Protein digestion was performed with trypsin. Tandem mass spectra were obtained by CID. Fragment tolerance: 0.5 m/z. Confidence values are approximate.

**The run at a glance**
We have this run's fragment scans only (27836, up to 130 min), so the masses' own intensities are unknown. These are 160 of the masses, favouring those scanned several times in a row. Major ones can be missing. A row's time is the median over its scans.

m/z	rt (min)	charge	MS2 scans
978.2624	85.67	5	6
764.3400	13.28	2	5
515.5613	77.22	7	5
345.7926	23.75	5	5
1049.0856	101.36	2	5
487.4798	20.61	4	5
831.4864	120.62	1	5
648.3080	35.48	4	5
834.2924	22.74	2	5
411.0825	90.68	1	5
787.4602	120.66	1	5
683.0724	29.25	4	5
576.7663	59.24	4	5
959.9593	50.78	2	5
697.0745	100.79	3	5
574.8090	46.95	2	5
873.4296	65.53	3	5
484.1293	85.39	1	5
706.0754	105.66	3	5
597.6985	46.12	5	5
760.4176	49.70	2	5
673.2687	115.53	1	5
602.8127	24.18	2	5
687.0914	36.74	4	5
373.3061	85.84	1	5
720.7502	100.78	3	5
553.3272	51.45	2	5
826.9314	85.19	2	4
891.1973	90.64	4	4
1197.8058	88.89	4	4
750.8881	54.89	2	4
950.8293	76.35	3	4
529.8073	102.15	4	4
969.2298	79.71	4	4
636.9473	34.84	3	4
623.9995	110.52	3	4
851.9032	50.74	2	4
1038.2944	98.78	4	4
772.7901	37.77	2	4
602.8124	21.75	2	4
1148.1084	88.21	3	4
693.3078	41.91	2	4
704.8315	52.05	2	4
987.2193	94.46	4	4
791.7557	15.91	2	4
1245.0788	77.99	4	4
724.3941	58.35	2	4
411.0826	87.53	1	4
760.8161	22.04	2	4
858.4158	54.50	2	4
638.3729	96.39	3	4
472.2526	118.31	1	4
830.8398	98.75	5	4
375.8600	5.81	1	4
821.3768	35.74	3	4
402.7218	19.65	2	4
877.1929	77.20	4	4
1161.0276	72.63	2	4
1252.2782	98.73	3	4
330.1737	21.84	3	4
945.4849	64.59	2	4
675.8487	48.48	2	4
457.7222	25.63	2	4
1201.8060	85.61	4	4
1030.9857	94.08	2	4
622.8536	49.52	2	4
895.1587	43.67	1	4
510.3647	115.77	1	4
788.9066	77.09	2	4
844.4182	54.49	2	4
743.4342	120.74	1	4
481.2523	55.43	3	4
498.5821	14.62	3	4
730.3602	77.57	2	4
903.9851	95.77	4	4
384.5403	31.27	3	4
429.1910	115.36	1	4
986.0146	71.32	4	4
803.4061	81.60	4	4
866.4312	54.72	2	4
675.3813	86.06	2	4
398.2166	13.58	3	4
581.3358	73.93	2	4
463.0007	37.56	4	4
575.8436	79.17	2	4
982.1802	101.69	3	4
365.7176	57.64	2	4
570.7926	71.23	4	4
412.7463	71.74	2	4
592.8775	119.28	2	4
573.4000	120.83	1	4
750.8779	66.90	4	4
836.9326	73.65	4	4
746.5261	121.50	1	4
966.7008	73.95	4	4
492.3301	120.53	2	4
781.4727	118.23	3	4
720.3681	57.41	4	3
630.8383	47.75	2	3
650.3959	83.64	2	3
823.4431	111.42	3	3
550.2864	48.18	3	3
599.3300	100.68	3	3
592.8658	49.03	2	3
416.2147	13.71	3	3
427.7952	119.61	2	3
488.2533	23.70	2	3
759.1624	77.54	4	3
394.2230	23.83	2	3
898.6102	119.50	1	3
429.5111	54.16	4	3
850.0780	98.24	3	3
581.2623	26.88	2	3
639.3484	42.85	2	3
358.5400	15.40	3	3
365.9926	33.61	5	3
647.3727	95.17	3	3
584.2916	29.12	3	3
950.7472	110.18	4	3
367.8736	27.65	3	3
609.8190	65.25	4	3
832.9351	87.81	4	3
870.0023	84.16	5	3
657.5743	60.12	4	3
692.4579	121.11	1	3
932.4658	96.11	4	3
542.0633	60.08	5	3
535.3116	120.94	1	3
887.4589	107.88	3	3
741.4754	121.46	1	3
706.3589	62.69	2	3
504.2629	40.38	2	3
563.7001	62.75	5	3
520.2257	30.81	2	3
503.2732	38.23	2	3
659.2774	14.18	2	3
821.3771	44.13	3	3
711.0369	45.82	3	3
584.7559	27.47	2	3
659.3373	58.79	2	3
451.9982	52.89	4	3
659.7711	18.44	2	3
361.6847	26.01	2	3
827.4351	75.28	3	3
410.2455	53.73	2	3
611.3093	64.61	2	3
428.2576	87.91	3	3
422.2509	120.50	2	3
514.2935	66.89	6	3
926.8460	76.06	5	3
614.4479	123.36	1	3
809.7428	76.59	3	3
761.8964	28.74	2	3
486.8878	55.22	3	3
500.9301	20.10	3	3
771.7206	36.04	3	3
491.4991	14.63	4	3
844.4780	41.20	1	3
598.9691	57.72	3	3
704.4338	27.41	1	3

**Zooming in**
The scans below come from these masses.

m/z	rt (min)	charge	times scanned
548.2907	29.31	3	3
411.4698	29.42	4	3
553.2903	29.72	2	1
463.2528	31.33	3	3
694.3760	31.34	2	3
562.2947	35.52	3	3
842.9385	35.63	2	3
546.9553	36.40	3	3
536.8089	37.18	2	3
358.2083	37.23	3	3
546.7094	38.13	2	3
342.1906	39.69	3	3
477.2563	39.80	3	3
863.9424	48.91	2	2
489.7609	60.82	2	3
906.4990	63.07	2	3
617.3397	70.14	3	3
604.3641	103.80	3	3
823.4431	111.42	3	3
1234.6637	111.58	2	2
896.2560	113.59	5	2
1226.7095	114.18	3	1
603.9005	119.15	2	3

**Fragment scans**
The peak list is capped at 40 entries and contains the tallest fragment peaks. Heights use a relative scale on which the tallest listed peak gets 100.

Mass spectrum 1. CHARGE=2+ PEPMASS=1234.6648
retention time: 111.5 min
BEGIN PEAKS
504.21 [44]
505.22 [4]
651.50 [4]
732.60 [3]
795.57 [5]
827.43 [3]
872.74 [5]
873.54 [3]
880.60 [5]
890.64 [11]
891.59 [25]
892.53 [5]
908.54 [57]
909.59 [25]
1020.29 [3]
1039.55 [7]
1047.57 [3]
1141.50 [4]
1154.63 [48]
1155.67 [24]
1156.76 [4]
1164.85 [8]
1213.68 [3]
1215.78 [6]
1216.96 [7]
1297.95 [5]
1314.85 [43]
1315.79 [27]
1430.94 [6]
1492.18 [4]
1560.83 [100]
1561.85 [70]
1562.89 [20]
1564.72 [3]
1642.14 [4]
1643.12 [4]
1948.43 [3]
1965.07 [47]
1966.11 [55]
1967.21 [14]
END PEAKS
Peaks accounted for:
504.21: y4
505.22: y4+i
795.57: b9
827.43: y7
880.60: a10
890.64: b10-H2O
891.59: b10-NH3
892.53: b10-NH3+i
908.54: b10
909.59: b10+i
1039.55: y9
1154.63: y10
1155.67: y10+i
1215.78: b13
1314.85: b14
1315.79: b14+i
1560.83: y14
1561.85: y14+i
1965.07: b20
1966.11: b20+i
Leading candidate: LIAGPAANSLPPIVDPDPLIPC[+57.0215]DL
Reliability: fairly high, 90%

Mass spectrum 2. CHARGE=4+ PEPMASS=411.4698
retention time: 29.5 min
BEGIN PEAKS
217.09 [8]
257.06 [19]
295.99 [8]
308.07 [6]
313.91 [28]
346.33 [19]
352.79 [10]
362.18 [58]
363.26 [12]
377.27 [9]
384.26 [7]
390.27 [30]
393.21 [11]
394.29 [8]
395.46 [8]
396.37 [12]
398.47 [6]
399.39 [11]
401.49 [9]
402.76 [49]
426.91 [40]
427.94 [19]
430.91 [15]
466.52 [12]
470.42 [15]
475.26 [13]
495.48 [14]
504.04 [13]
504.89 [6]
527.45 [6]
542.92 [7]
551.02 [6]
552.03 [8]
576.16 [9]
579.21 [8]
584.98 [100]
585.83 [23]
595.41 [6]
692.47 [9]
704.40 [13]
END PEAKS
Peaks accounted for:
257.06: b2 or y2-H2O
352.79: y6²⁺
362.18: y3
363.26: y3+i
377.27: b7²⁺
390.27: b11³⁺
393.21: b4-H2O
396.37: y7²⁺
426.91: b8²⁺
470.42: b9²⁺
475.26: y4
527.45: b10²⁺
584.98: b11²⁺
704.40: y6
Leading candidate: KKPGMPNVSNDLSQK
Reliability: high, 99%

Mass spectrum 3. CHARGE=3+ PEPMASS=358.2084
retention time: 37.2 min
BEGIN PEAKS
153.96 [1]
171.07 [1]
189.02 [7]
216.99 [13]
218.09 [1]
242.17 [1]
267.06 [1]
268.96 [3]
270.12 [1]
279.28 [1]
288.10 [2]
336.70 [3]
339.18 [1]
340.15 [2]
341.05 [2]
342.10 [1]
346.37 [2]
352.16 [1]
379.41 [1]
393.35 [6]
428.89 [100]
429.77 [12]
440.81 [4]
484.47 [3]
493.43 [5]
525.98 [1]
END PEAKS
Peaks accounted for:
189.02: a2
216.99: b2
428.89: y7²⁺
440.81: b8-H2O²⁺
493.43: y8²⁺
Leading candidate: SEAIRDILR
Reliability: high, 99%

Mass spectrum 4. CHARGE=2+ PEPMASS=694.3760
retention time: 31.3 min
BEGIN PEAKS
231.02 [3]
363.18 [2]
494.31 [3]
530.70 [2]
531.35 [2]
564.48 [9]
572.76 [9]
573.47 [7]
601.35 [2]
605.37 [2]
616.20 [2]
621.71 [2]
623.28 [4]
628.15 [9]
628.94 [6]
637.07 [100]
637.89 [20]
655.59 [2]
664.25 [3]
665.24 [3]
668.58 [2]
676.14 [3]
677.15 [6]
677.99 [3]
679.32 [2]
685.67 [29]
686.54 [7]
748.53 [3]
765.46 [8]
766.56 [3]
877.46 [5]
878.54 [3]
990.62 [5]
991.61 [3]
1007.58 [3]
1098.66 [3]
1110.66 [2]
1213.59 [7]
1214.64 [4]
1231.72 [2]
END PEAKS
Peaks accounted for:
363.18: b3-H2O
494.31: b4
531.35: y4
572.76: y9²⁺
601.35: y5-NH3
605.37: b5-H2O
623.28: b5
628.15: y10-H2O²⁺
637.07: y10²⁺
685.67: precursor-H2O²⁺
748.53: y6-NH3
765.46: y6
766.56: y6+i
877.46: y7-NH3
878.54: y7-NH3+i
990.62: y8-NH3
991.61: y8-NH3+i
1007.58: y8
1213.59: b10
1214.64: b10+i
Leading candidate: DKHLEFSSLRR
Reliability: high, 99%

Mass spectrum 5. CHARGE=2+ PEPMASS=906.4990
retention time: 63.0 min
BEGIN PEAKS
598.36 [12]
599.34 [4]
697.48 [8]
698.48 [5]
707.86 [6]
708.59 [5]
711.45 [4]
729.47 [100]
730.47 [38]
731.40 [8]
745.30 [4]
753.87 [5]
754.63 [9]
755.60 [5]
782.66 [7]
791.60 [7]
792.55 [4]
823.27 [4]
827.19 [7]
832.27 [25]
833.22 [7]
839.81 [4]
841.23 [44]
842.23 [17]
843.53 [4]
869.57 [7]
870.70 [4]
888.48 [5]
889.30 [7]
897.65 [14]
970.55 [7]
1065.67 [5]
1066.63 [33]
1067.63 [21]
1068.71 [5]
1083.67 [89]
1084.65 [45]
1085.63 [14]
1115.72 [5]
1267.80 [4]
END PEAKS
Peaks accounted for:
697.48: b6
698.48: b6+i
711.45: y7-H2O
729.47: y7
730.47: y7+i
754.63: b7
755.60: b7+i
841.23: b16²⁺
869.57: b8
870.70: b8+i
897.65: precursor-H2O²⁺
970.55: b9
1065.67: b10-H2O
1066.63: b10-NH3
1067.63: b10-NH3+i
1083.67: b10
1084.65: b10+i
1115.72: y11
1267.80: b12
Leading candidate: QAIRVEGDTLPSSK[+42.0106]GVL
Reliability: high, 99%

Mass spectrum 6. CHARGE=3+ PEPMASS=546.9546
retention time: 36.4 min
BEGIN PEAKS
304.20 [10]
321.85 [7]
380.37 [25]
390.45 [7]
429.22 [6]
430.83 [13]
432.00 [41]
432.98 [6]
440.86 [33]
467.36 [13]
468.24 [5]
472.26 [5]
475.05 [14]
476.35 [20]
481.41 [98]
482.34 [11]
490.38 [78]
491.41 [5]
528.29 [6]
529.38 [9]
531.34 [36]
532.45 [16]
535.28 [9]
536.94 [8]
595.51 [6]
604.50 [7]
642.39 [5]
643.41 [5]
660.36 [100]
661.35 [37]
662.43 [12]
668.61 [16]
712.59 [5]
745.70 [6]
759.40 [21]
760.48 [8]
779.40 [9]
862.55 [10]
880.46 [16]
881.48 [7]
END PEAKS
Peaks accounted for:
304.20: y3
380.37: y7²⁺
390.45: b7²⁺
430.83: y8²⁺
440.86: b8²⁺
476.35: b5-H2O
490.38: b9²⁺
531.34: y5
532.45: y5+i
595.51: b11-H2O²⁺
604.50: b11²⁺
642.39: y6-H2O
660.36: y6
661.35: y6+i
668.61: b12²⁺
745.70: b14²⁺
759.40: y7
760.48: y7+i
779.40: b7
880.46: b8
881.48: b8+i
Leading candidate: VVHASDK[+42.0106]TVEVKPGM
Reliability: high, 99%

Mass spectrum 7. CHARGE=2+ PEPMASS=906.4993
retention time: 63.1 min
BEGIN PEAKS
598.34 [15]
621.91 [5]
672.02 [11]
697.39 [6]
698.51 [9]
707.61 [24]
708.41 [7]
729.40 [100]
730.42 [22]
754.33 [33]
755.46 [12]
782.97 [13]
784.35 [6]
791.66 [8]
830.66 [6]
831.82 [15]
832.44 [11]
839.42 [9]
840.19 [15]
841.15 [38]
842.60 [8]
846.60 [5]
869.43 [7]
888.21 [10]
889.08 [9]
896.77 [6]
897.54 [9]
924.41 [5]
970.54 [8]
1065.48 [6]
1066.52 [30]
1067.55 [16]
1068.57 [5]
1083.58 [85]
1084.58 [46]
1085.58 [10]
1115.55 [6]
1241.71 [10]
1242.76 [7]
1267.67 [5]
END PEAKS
Same precursor as scan 5 and at about the same time. Shared peaks include scan 5's b7, b8, b9, b10, b12, b16²⁺, y7 and y11.
Peaks accounted for:
697.39: b6
729.40: y7
730.42: y7+i
754.33: b7
755.46: b7+i
791.66: b15²⁺
841.15: b16²⁺
842.60: y8 or y16²⁺
869.43: b8
897.54: precursor-H2O²⁺
970.54: b9
1065.48: b10-H2O
1066.52: b10-NH3
1067.55: b10-NH3+i
1083.58: b10
1084.58: b10+i
1115.55: y11
1267.67: b12
Leading candidate: QAIRVEGDTLPSSK[+42.0106]GVL
Reliability: high, 99%

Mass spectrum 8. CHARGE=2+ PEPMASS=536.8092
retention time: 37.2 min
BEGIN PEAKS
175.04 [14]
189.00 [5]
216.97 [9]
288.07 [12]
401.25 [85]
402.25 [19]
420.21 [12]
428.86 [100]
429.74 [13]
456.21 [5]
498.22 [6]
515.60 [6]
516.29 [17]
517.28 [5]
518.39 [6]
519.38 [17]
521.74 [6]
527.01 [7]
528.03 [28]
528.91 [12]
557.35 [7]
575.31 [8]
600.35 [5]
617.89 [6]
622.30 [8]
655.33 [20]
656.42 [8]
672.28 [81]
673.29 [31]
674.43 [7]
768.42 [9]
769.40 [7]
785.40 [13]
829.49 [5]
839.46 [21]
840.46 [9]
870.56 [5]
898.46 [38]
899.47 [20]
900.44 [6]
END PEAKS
Peaks accounted for:
175.04: y1
189.00: a2
216.97: b2
288.07: b3 or y2
401.25: y3
402.25: y3+i
428.86: y7²⁺
498.22: y4-H2O
516.29: y4
517.28: y4+i
528.03: precursor-H2O²⁺
557.35: b5
655.33: y5-NH3 or b6-NH3
672.28: y5 or b6
768.42: y6-NH3 or b7-NH3
785.40: b7 or y6
839.46: y7-NH3
840.46: y7-NH3+i
870.56: a8
898.46: b8
899.47: b8+i
Leading candidate: SEAIRDILR
Reliability: high, 99%

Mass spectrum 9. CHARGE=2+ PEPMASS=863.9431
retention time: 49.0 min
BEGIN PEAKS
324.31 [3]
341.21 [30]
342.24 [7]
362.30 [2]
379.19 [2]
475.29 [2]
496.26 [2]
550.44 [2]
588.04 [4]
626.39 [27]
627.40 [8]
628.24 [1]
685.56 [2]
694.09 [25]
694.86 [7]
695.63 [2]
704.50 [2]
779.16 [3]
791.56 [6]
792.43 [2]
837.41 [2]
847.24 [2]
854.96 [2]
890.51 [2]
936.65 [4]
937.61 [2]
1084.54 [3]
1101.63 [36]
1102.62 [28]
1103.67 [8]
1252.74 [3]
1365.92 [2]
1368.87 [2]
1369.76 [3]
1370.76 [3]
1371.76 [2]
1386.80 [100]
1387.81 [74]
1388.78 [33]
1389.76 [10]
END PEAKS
Relative to scan 2, the neutral mass is about 84.02 Da heavier. The peaks in common include scan 2's y3, y4 and y6.
Peaks accounted for:
324.31: b2-NH3
341.21: b2
362.30: y3
475.29: y4
626.39: b5
627.40: b5+i
694.09: y13²⁺
704.50: y6
779.16: y14²⁺
791.56: y7
792.43: y7+i
936.65: b8
937.61: b8+i
1084.54: y10-NH3
1101.63: y10
1102.62: y10+i
1252.74: b11
1369.76: y13-NH3
1370.76: y13-NH3+i
1386.80: y13
1387.81: y13+i
Leading candidate: K[+42.0106]K[+42.0106]PGMPNVSNDLSQK
Reliability: fairly high, 90%

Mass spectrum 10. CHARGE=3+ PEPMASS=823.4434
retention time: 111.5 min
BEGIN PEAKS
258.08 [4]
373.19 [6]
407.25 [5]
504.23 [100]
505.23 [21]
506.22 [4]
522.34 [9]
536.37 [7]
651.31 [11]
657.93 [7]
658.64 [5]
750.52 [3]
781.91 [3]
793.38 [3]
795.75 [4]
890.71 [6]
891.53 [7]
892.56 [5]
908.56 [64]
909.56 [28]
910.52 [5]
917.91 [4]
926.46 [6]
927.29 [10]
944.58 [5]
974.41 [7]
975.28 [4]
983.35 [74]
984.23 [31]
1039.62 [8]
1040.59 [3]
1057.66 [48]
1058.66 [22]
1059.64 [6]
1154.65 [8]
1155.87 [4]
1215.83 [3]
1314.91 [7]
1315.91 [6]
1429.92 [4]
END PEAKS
Same neutral mass as scan 1, in a different charge state and at about the same time. Shared peaks include scan 1's b10, b13, b14, y4, y9 and y10.
Peaks accounted for:
407.25: y3
504.23: y4
505.23: y4+i
657.93: b14²⁺
890.71: b10-H2O
891.53: b10-NH3
892.56: b10-NH3+i
908.56: b10
909.56: b10+i
983.35: b20²⁺
1039.62: y9
1040.59: y9+i
1057.66: y20²⁺
1154.65: y10
1215.83: b13
1314.91: b14
1315.91: b14+i
1429.92: b15
Leading candidate: LIAGPAANSLPPIVDPDPLIPC[+57.0215]DL
Reliability: fairly high, 90%

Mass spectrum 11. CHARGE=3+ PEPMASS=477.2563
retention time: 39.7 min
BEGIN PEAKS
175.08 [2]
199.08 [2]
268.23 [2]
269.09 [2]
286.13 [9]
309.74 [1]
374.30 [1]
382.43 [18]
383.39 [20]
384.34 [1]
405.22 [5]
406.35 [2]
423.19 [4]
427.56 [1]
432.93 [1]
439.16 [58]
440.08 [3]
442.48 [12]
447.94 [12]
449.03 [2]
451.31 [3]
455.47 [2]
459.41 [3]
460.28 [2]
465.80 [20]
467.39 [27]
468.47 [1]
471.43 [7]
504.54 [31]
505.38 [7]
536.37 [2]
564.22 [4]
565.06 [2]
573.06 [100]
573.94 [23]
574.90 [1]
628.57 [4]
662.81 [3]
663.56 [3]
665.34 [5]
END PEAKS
Peaks accounted for:
286.13: b2
382.43: y9³⁺
383.39: y6²⁺
405.22: b3-H2O
406.35: b3-H2O+i
423.19: b3
439.16: y10³⁺
447.94: y7²⁺
471.43: precursor-H2O³⁺
504.54: y8²⁺
573.06: y9²⁺
628.57: b10²⁺
665.34: b5
Leading candidate: DK[+42.0106]HLEFSSLRR
Reliability: fairly high, 90%
Runners-up: [+42.0106]-DKHLEFSSLRR, very low, 5%
Same sequence; the site is what is uncertain.

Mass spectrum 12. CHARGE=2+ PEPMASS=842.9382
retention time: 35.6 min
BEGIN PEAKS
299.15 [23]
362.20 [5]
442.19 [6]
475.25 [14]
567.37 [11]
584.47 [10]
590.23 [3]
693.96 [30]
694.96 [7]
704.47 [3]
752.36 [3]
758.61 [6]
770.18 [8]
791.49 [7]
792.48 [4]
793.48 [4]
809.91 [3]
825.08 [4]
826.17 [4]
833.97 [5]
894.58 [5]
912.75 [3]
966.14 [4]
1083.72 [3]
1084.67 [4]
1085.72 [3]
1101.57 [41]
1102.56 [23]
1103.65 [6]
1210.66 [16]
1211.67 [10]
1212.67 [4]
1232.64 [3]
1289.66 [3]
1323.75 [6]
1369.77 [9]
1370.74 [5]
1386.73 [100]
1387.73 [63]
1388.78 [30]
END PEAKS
Peaks accounted for:
299.15: b2
362.20: y3
475.25: y4
567.37: b5-NH3
584.47: b5
693.96: y13²⁺
704.47: y6
791.49: y7
792.48: y7+i
833.97: precursor-H2O²⁺
894.58: b8
1083.72: y10-H2O
1084.67: y10-NH3
1085.72: y10-NH3+i
1101.57: y10
1102.56: y10+i
1210.66: b11
1211.67: b11+i
1232.64: y11
1289.66: y12
1323.75: b12
1369.77: y13-NH3
1370.74: y13-NH3+i
1386.73: y13
1387.73: y13+i
Leading candidate: KK[+42.0106]PGMPNVSNDLSQK
Reliability: low, 45%
Runners-up: K[+42.0106]KPGMPNVSNDLSQK, low, 45%; [+42.0106]-KKPGMPNVSNDLSQK, very low, 5%
Same sequence; the site is what is uncertain.

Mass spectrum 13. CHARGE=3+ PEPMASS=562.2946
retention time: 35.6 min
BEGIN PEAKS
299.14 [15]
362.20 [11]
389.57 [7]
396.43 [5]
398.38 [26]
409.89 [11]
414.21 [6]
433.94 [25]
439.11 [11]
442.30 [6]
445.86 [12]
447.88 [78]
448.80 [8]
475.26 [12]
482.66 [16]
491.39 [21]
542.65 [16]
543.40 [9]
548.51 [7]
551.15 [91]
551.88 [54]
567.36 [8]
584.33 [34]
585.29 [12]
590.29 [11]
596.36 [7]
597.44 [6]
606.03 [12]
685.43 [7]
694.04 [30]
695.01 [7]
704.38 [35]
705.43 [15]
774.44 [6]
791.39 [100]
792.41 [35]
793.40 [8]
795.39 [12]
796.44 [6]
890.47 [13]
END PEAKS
Compared with scan 9, the neutral mass is about 42.01 Da lighter. The peaks in common include that scan's y3, y4, y6, y7 and y13²⁺. Moved by the same mass: scan 9's b5 to 584.33.
Peaks accounted for:
299.14: b2 or b8³⁺
362.20: y3
398.38: b7²⁺
445.86: y8²⁺
447.88: b8²⁺
475.26: y4
491.39: b9²⁺
548.51: b10²⁺
551.15: y10²⁺
567.36: b5-NH3
584.33: b5
585.29: b5+i
590.29: y5
606.03: b11²⁺
694.04: y13²⁺
704.38: y6
705.43: y6+i
774.44: y7-NH3
791.39: y7
792.41: y7+i
795.39: b7
796.44: b7+i
890.47: y8
Leading candidate: K[+42.0106]KPGMPNVSNDLSQK
Reliability: low, 60%
Runners-up: KK[+42.0106]PGMPNVSNDLSQK, very low, 35%
Same sequence; the site is what is uncertain.

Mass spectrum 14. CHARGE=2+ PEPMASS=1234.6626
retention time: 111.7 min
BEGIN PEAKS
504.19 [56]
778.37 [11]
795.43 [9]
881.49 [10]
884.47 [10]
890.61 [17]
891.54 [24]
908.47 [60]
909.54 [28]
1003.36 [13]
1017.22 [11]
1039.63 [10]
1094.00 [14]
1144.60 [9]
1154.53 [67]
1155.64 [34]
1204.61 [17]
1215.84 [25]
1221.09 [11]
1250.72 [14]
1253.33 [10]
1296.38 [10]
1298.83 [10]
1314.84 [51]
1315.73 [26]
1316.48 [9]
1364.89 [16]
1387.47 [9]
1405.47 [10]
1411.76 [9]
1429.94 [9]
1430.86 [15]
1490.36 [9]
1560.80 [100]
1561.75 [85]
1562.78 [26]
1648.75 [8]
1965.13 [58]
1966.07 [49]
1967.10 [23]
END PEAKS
The same neutral mass as scan 10, at another charge and at about the same time. The peaks in common include that scan's b10, b13, b14, b15, y4, y9 and y10.
Peaks accounted for:
504.19: y4
778.37: b9-NH3
795.43: b9
890.61: b10-H2O
891.54: b10-NH3
908.47: b10
909.54: b10+i
1039.63: y9
1154.53: y10
1155.64: y10+i
1215.84: b13
1314.84: b14
1315.73: b14+i
1411.76: b15-H2O
1429.94: b15
1560.80: y14
1561.75: y14+i
1965.13: b20
1966.07: b20+i
Leading candidate: LIAGPAANSLPPIVDPDPLIPC[+57.0215]DL
Reliability: fairly high, 90%

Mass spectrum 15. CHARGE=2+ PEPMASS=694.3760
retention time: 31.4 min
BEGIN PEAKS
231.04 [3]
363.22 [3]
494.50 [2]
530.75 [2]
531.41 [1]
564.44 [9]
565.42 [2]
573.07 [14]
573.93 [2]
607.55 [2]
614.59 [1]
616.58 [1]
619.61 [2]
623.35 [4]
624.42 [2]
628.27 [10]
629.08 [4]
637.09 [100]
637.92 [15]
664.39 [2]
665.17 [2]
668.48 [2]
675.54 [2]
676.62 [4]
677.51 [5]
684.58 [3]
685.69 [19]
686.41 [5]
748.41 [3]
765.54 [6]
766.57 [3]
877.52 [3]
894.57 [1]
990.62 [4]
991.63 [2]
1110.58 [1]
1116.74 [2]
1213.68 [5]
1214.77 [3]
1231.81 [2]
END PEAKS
Same precursor as scan 4 and at about the same time. The peaks in common include scan 4's b4, b5, b10, y4, y6, y9²⁺ and y10²⁺.
Peaks accounted for:
363.22: b3-H2O
494.50: b4
531.41: y4
573.07: y9²⁺
623.35: b5
624.42: b5+i
628.27: y10-H2O²⁺ or y10-NH3²⁺
637.09: y10²⁺
685.69: precursor-H2O²⁺
748.41: y6-NH3
765.54: y6
766.57: y6+i
877.52: y7-NH3
990.62: y8-NH3
991.63: y8-NH3+i
1213.68: b10
1214.77: b10+i
Leading candidate: DKHLEFSSLRR
Reliability: high, 99%

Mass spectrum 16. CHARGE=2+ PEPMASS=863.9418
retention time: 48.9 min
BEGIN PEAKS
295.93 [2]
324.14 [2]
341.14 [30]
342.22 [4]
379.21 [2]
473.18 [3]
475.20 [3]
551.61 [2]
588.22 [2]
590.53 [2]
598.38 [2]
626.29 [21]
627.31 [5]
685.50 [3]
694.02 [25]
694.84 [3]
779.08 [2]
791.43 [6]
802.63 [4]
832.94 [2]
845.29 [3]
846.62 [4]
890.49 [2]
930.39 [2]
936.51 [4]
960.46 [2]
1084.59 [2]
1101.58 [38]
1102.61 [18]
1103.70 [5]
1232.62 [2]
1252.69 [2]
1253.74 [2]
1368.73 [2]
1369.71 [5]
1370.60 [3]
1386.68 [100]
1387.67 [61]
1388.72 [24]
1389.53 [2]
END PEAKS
The same precursor as scan 9 and at about the same time. Shared peaks include scan 9's b8, b11, y4, y7, y10, y13, y13²⁺ and y14²⁺.
Peaks accounted for:
324.14: b2-NH3
341.14: b2
475.20: y4
598.38: a5
626.29: b5
627.31: b5+i
694.02: y13²⁺
779.08: y14²⁺
791.43: y7
890.49: y8
936.51: b8
1101.58: y10
1102.61: y10+i
1232.62: y11
1252.69: b11
1368.73: y13-H2O
1369.71: y13-NH3
1370.60: y13-NH3+i
1386.68: y13
1387.67: y13+i
Leading candidate: K[+42.0106]K[+42.0106]PGMPNVSNDLSQK
Reliability: fairly high, 90%

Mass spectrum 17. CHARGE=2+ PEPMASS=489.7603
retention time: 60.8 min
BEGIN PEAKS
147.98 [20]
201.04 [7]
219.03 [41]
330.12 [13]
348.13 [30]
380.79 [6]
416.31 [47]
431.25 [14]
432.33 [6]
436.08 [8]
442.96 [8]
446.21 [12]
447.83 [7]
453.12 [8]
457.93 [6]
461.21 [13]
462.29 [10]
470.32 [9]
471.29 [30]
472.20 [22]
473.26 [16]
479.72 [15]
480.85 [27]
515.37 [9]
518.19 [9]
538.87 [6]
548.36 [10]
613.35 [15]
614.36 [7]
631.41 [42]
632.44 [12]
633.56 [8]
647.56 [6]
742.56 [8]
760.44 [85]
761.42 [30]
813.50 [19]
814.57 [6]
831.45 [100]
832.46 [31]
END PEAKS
Peaks accounted for:
147.98: y1
201.04: y2-H2O
219.03: y2
330.12: y3-H2O
348.13: y3
380.79: b6²⁺
416.31: b7²⁺
431.25: b3
461.21: y4
480.85: precursor-H2O²⁺
518.19: b4
548.36: y5
613.35: b5-H2O
631.41: b5
632.44: b5+i
760.44: b6
761.42: b6+i
813.50: b7-H2O
831.45: b7
832.46: b7+i
Leading candidate: K[+42.0106]FISIEAE
Reliability: fairly high, 95%
Runners-up: [+42.0106]-KFISIEAE, very low, 5%
Same sequence; the site is what is uncertain.

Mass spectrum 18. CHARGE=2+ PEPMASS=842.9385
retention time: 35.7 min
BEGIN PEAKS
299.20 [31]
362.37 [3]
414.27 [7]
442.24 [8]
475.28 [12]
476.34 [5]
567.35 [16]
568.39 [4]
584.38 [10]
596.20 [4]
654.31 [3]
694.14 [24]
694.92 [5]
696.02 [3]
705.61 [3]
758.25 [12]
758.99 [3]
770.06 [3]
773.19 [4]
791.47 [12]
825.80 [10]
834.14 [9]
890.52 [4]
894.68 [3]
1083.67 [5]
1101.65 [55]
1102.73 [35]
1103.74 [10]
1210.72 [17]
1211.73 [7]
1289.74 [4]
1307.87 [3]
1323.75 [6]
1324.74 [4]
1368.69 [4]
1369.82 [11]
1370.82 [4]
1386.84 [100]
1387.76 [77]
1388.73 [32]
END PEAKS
Relative to scan 16, the neutral mass is about 42.01 Da lighter. Recurring here: that scan's y4, y7, y8, y10, y13 and y13²⁺. Moved by the same mass, divided by the ion's charge: scan 16's b2 to 299.20, b5 to 584.38, b8 to 894.68, b11 to 1210.72, y14²⁺ to 758.25.
Peaks accounted for:
299.20: b2
362.37: y3
475.28: y4
476.34: y4+i
567.35: b5-NH3
568.39: b5-NH3+i
584.38: b5
694.14: y13²⁺
758.25: y14²⁺
770.06: b14²⁺
791.47: y7
834.14: precursor-H2O²⁺
890.52: y8
894.68: b8
1083.67: y10-H2O
1101.65: y10
1102.73: y10+i
1210.72: b11
1211.73: b11+i
1289.74: y12
1323.75: b12
1324.74: b12+i
1368.69: y13-H2O
1386.84: y13
1387.76: y13+i
Leading candidate: K[+42.0106]KPGMPNVSNDLSQK
Reliability: medium, 75%
Runners-up: KK[+42.0106]PGMPNVSNDLSQK, very low, 15%
Same sequence; the site is what is uncertain.

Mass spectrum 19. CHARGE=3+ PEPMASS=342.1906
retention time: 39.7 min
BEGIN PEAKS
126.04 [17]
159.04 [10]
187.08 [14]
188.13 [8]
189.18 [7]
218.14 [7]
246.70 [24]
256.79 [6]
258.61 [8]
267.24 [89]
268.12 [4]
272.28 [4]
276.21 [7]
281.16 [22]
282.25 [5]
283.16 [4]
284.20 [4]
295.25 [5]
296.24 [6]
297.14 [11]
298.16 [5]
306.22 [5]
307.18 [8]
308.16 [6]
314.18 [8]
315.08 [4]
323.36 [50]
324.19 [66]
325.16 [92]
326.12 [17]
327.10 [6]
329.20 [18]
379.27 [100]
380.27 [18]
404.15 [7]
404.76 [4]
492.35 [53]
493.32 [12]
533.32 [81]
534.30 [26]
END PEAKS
Peaks accounted for:
159.04: imm W
218.14: y2
246.70: b5²⁺
267.24: y4²⁺
329.20: y3-H2O
379.27: b4
380.27: b4+i
492.35: b5
493.32: b5+i
533.32: y4
534.30: y4+i
Leading candidate: HGLALWEAK
Reliability: fairly high, 90%

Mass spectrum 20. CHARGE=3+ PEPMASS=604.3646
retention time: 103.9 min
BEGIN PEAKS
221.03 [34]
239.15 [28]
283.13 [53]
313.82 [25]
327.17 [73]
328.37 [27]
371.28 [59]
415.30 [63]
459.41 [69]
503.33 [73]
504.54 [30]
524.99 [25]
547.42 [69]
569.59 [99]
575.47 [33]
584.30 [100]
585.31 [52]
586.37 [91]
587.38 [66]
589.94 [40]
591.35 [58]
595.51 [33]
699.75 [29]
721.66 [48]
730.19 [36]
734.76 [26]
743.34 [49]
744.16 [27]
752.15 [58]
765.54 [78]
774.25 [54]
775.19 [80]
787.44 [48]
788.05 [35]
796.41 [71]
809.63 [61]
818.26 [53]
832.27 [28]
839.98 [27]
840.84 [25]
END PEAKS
Peaks accounted for: nothing assigned
Leading candidate: none found

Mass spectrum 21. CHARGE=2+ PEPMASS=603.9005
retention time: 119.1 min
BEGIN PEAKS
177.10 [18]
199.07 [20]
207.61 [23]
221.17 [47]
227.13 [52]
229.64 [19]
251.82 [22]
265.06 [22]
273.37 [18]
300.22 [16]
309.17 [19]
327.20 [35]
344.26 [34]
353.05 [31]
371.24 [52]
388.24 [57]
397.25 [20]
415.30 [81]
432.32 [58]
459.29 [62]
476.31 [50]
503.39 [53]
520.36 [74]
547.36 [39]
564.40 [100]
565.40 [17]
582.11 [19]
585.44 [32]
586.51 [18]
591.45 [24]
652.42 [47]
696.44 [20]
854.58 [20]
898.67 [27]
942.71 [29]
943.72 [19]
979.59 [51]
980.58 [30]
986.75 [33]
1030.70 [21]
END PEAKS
Peaks accounted for: nothing assigned
Leading candidate: no confident match

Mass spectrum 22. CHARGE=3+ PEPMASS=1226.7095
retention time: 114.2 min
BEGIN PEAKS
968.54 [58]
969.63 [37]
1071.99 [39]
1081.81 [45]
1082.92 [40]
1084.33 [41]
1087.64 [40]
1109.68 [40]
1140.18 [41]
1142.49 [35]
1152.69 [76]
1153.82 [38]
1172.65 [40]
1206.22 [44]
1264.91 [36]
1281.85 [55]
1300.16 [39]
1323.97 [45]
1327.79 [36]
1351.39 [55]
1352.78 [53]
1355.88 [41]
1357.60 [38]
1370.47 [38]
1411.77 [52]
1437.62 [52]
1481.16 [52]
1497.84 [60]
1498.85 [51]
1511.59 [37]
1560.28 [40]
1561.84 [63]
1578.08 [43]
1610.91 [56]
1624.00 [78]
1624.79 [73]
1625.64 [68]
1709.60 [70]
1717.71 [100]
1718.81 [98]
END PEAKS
Peaks accounted for:
968.54: y8
1152.69: y10
1153.82: y10+i
1281.85: y11
1352.78: y24²⁺
1411.77: b26²⁺
1437.62: y26²⁺
1497.84: y13
1498.85: y13+i
1610.91: y14
1624.00: y29²⁺
1717.71: b31²⁺
Leading candidate: FGLIPEFIGRLPVVATLNELSEEALIQILKEPK with an M+1 precursor
Reliability: fairly high, 90%

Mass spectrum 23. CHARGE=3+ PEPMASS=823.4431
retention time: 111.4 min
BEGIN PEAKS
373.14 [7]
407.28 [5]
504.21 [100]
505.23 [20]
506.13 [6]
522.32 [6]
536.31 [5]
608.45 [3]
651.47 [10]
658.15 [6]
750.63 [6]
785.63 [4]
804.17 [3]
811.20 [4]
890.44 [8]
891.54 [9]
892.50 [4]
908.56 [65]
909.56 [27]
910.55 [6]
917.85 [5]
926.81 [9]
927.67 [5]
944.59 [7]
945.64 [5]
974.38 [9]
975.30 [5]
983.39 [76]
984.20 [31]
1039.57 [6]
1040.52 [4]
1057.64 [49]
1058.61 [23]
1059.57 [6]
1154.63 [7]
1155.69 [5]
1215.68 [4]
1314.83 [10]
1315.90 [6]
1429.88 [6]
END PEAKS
The same precursor as scan 10 and at about the same time. Recurring here: scan 10's b14, b14²⁺, b15, b20²⁺, y3, y4, y9 and y10.
Peaks accounted for:
407.28: y3
504.21: y4
505.23: y4+i
608.45: b13²⁺
658.15: b14²⁺
890.44: b10-H2O
891.54: b10-NH3
892.50: b10-NH3+i
908.56: b10
909.56: b10+i
926.81: b19²⁺
974.38: b20-H2O²⁺
983.39: b20²⁺
1039.57: y9
1040.52: y9+i
1154.63: y10
1155.69: y10+i
1215.68: b13
1314.83: b14
1315.90: b14+i
1429.88: b15
Leading candidate: LIAGPAANSLPPIVDPDPLIPC[+57.0215]DL
Reliability: fairly high, 90%

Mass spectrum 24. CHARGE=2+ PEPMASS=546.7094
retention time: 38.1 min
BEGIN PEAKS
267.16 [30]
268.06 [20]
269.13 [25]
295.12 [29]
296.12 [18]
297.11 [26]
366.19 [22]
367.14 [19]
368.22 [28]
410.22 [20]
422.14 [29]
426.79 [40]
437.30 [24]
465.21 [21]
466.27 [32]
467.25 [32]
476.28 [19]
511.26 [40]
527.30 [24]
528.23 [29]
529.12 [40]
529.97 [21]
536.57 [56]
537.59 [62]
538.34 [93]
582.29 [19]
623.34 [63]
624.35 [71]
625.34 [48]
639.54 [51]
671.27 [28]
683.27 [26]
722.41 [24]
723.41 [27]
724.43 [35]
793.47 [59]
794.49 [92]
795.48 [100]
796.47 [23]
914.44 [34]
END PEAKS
Peaks accounted for:
410.22: b3
422.14: y3
511.26: b4
537.59: precursor-H2O²⁺
582.29: y4
671.27: b5
683.27: y5
914.44: b7
Leading candidate: FVYTC[+57.0215]NEC[+57.0215]
Reliability: fairly high, 95%

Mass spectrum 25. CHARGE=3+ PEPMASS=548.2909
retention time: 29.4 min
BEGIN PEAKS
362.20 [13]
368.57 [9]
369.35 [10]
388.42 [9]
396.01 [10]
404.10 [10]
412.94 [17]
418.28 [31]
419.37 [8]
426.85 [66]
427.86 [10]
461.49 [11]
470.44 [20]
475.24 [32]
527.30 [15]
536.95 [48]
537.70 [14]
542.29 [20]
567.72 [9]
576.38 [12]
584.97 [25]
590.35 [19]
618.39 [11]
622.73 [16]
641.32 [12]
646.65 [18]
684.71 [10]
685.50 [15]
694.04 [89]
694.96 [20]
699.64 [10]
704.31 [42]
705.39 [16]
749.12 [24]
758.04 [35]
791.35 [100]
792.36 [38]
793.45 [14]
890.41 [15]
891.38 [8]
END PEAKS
Same neutral mass as scan 2, in a different charge state and at about the same time. Recurring here: scan 2's b8²⁺, b9²⁺, b10²⁺, b11²⁺, y3, y4 and y6.
Peaks accounted for:
362.20: y3
426.85: b8²⁺
470.44: b9²⁺
475.24: y4
527.30: b10²⁺
542.29: b5
584.97: b11²⁺
590.35: y5
641.32: b12²⁺
694.04: y13²⁺
704.31: y6
705.39: y6+i
749.12: b14²⁺ or y14-H2O²⁺
758.04: y14²⁺
791.35: y7
792.36: y7+i
890.41: y8
891.38: y8+i
Leading candidate: KKPGMPNVSNDLSQK
Reliability: high, 99%

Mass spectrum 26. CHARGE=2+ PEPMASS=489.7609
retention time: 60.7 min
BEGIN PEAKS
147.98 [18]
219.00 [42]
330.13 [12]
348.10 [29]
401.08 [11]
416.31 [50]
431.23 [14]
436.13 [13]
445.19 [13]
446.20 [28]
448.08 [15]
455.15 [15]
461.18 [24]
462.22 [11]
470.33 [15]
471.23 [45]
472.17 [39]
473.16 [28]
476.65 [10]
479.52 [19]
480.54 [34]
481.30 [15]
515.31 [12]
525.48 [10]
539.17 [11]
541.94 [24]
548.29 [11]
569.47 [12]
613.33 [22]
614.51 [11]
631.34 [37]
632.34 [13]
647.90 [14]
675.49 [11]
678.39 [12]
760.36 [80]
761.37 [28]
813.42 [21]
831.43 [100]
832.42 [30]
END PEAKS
The same precursor as scan 17 and at about the same time. Recurring here: scan 17's b6, b7, b7²⁺, y1, y2, y3, y4 and y5.
Peaks accounted for:
147.98: y1
219.00: y2
330.13: y3-H2O
348.10: y3
416.31: b7²⁺
431.23: b3
461.18: y4
480.54: precursor-H2O²⁺
548.29: y5
613.33: b5-H2O
614.51: b5-H2O+i
631.34: b5
632.34: b5+i
760.36: b6
761.37: b6+i
813.42: b7-H2O
831.43: b7
832.42: b7+i
Leading candidate: K[+42.0106]FISIEAE
Reliability: fairly high, 95%

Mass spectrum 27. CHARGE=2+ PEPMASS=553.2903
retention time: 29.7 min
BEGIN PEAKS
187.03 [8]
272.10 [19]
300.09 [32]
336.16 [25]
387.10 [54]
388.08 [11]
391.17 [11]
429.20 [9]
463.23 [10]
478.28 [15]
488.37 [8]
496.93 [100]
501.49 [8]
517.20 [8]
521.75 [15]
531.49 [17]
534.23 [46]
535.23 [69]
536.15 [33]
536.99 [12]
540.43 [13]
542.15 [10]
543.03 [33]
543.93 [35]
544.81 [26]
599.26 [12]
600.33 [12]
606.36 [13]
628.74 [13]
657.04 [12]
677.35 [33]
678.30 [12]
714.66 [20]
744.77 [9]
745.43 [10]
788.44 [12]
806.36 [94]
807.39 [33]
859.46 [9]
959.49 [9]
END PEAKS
Peaks accounted for:
272.10: a2
300.09: b2
429.20: b3
478.28: y4
496.93: y8²⁺
543.93: precursor-H2O²⁺
606.36: y5
677.35: y6
678.30: y6+i
788.44: y7-H2O
806.36: y7
807.39: y7+i
959.49: b8
Leading candidate: LWEAKMAEK
Reliability: high, 99%

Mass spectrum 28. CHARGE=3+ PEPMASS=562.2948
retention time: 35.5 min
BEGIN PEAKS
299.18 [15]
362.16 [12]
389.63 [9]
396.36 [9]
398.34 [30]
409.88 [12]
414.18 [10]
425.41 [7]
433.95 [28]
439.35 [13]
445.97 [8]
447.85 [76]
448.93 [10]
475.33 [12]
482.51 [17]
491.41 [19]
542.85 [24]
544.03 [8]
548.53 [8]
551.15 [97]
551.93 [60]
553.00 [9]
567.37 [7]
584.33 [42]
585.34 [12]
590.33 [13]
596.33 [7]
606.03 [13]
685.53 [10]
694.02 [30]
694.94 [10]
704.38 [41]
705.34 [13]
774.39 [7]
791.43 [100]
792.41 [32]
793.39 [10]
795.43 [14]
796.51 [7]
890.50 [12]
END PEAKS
Compared with scan 16, the neutral mass is about 42.01 Da lighter. Shared peaks include scan 16's y4, y7, y8 and y13²⁺. Moved by the same mass: that scan's b2 to 299.18, b5 to 584.33.
Peaks accounted for:
299.18: b2
362.16: y3
396.36: y7²⁺ or b3
398.34: b7²⁺
425.41: a4
445.97: y8²⁺
447.85: b8²⁺
475.33: y4
482.51: b9-H2O²⁺
491.41: b9²⁺
548.53: b10²⁺
551.15: y10²⁺
567.37: b5-NH3
584.33: b5
585.34: b5+i
590.33: y5
606.03: b11²⁺
694.02: y13²⁺
704.38: y6
705.34: y6+i
774.39: y7-NH3
791.43: y7
792.41: y7+i
795.43: b7
796.51: b7+i
890.50: y8
Leading candidate: K[+42.0106]KPGMPNVSNDLSQK
Reliability: low, 55%
Runners-up: KK[+42.0106]PGMPNVSNDLSQK, low, 45%
Same sequence; the site is what is uncertain.

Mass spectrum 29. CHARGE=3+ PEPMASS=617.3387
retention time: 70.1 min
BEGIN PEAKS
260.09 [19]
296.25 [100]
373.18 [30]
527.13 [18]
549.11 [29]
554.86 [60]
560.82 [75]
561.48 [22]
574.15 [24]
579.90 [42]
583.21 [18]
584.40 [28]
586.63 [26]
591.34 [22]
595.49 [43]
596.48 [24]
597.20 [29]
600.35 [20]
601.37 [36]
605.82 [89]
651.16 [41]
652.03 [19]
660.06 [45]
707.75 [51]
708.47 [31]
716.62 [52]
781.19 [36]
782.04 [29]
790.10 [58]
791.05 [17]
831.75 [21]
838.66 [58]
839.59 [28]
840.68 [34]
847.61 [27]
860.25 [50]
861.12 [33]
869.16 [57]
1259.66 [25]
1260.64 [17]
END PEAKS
Peaks accounted for:
296.25: y4²⁺
527.13: y12³⁺
560.82: y13³⁺
579.90: y14³⁺
586.63: y9-H2O²⁺ or y9-NH3²⁺
591.34: y4
595.49: y9²⁺
660.06: y10²⁺
716.62: y11²⁺
790.10: y12²⁺
831.75: y13-H2O²⁺ or y13-NH3²⁺
838.66: b14²⁺
840.68: y13²⁺
869.16: y14²⁺
1259.66: b11
1260.64: b11+i
Leading candidate: LGTFLENRVNDFLRR
Reliability: high, 99%

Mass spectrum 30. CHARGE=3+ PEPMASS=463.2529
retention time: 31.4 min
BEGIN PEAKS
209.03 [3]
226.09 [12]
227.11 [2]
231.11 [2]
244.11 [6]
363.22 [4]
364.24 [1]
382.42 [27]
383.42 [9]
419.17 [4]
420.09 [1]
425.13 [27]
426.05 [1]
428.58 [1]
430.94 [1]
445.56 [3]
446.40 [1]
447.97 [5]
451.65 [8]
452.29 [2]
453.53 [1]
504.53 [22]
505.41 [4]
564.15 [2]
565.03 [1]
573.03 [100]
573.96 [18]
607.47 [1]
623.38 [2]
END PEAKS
Compared with scan 11, the neutral mass is about 42.01 Da lighter. The peaks in common include scan 11's y7²⁺, y8²⁺, y9²⁺ and y9³⁺. Shifted by that mass, divided by the ion's charge: scan 11's b2 to 244.11, y10³⁺ to 425.13.
Peaks accounted for:
226.09: b2-H2O
244.11: b2
363.22: b3-H2O
364.24: b3-H2O+i
382.42: y9³⁺
425.13: y10³⁺
447.97: y7²⁺
504.53: y8²⁺
573.03: y9²⁺
Leading candidate: DKHLEFSSLRR
Reliability: high, 99%

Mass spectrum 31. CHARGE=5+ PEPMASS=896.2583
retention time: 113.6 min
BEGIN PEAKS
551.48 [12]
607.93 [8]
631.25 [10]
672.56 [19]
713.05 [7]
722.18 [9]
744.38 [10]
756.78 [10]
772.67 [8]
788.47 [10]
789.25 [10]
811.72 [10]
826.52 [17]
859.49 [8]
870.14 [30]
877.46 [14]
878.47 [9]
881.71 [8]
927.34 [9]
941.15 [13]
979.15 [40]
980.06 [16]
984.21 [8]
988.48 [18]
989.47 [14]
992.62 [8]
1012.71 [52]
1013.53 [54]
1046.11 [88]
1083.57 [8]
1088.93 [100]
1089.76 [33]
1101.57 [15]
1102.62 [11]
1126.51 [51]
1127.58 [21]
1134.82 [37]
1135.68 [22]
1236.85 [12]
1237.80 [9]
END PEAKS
Peaks accounted for:
551.48: b9²⁺
607.93: b10²⁺
631.25: b5
672.56: b11²⁺
713.05: b12-H2O²⁺
722.18: b12²⁺
744.38: b6
772.67: b13²⁺
859.49: b7
870.14: y22³⁺
881.71: y8
979.15: y25³⁺
988.48: b8
989.47: b8+i
992.62: b25³⁺
1012.71: y26³⁺
1083.57: b9-H2O
1088.93: y28³⁺
1101.57: b9
1102.62: b9+i
1126.51: y29³⁺
Leading candidate: RYDPVIDELLEVTDLVM[+15.9949]LDLKQMNDEIHQNLVGVSNHR
Reliability: low, 45%
Runners-up: RYDPVIDELLEVTDLVMLDLKQM[+15.9949]NDEIHQNLVGVSNHR, low, 40%
Same sequence; the site is what is uncertain.

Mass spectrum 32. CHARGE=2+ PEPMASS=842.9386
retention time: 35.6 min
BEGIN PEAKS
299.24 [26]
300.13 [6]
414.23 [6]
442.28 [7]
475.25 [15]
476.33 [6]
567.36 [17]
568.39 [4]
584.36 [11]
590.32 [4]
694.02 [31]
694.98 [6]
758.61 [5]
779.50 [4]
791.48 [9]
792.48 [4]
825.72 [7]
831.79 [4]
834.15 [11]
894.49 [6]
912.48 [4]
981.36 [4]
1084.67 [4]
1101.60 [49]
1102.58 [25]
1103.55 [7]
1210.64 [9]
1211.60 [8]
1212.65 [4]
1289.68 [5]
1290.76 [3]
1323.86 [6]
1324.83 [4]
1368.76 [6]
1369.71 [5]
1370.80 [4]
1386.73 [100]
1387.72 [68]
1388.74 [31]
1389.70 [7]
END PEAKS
Relative to scan 16, this peptide measures about 42.01 Da lighter. Recurring here: scan 16's y4, y7, y10, y13 and y13²⁺. Moved by the same mass: that scan's b2 to 299.24, b5 to 584.36, b8 to 894.49, b11 to 1210.64.
Peaks accounted for:
299.24: b2
475.25: y4
476.33: y4+i
567.36: b5-NH3
568.39: b5-NH3+i
584.36: b5
590.32: y5
694.02: y13²⁺
791.48: y7
792.48: y7+i
834.15: precursor-H2O²⁺
894.49: b8
1084.67: y10-NH3
1101.60: y10
1102.58: y10+i
1210.64: b11
1211.60: b11+i
1289.68: y12
1290.76: y12+i
1323.86: b12
1324.83: b12+i
1368.76: y13-H2O
1386.73: y13
1387.72: y13+i
Leading candidate: K[+42.0106]KPGMPNVSNDLSQK
Reliability: low, 60%
Runners-up: KK[+42.0106]PGMPNVSNDLSQK, very low, 35%
Same sequence; the site is what is uncertain.

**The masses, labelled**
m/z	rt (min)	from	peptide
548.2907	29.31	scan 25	KKPGMPNVSNDLSQK
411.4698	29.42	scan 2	KKPGMPNVSNDLSQK
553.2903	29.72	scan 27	LWEAKMAEK
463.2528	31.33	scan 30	DKHLEFSSLRR
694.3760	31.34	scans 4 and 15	DKHLEFSSLRR
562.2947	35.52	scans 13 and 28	K[+42.0106]KPGMPNVSNDLSQK (site uncertain)
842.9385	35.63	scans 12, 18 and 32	K[+42.0106]KPGMPNVSNDLSQK (site uncertain)
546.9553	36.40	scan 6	VVHASDK[+42.0106]TVEVKPGM
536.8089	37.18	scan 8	SEAIRDILR
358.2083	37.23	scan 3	SEAIRDILR
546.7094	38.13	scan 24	FVYTC[+57.0215]NEC[+57.0215]
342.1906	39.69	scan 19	HGLALWEAK
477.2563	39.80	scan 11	DK[+42.0106]HLEFSSLRR (site uncertain)
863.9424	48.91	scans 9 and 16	K[+42.0106]K[+42.0106]PGMPNVSNDLSQK
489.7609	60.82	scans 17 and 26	K[+42.0106]FISIEAE
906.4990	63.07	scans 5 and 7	QAIRVEGDTLPSSK[+42.0106]GVL
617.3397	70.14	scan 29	LGTFLENRVNDFLRR
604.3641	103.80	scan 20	not assigned
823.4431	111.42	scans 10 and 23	LIAGPAANSLPPIVDPDPLIPC[+57.0215]DL
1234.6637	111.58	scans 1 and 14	LIAGPAANSLPPIVDPDPLIPC[+57.0215]DL
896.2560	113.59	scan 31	RYDPVIDELLEVTDLVM[+15.9949]LDLKQMNDEIHQNLVGVSNHR (site uncertain)
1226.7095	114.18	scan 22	FGLIPEFIGRLPVVATLNELSEEALIQILKEPK with an M+1 precursor
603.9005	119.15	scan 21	not assigned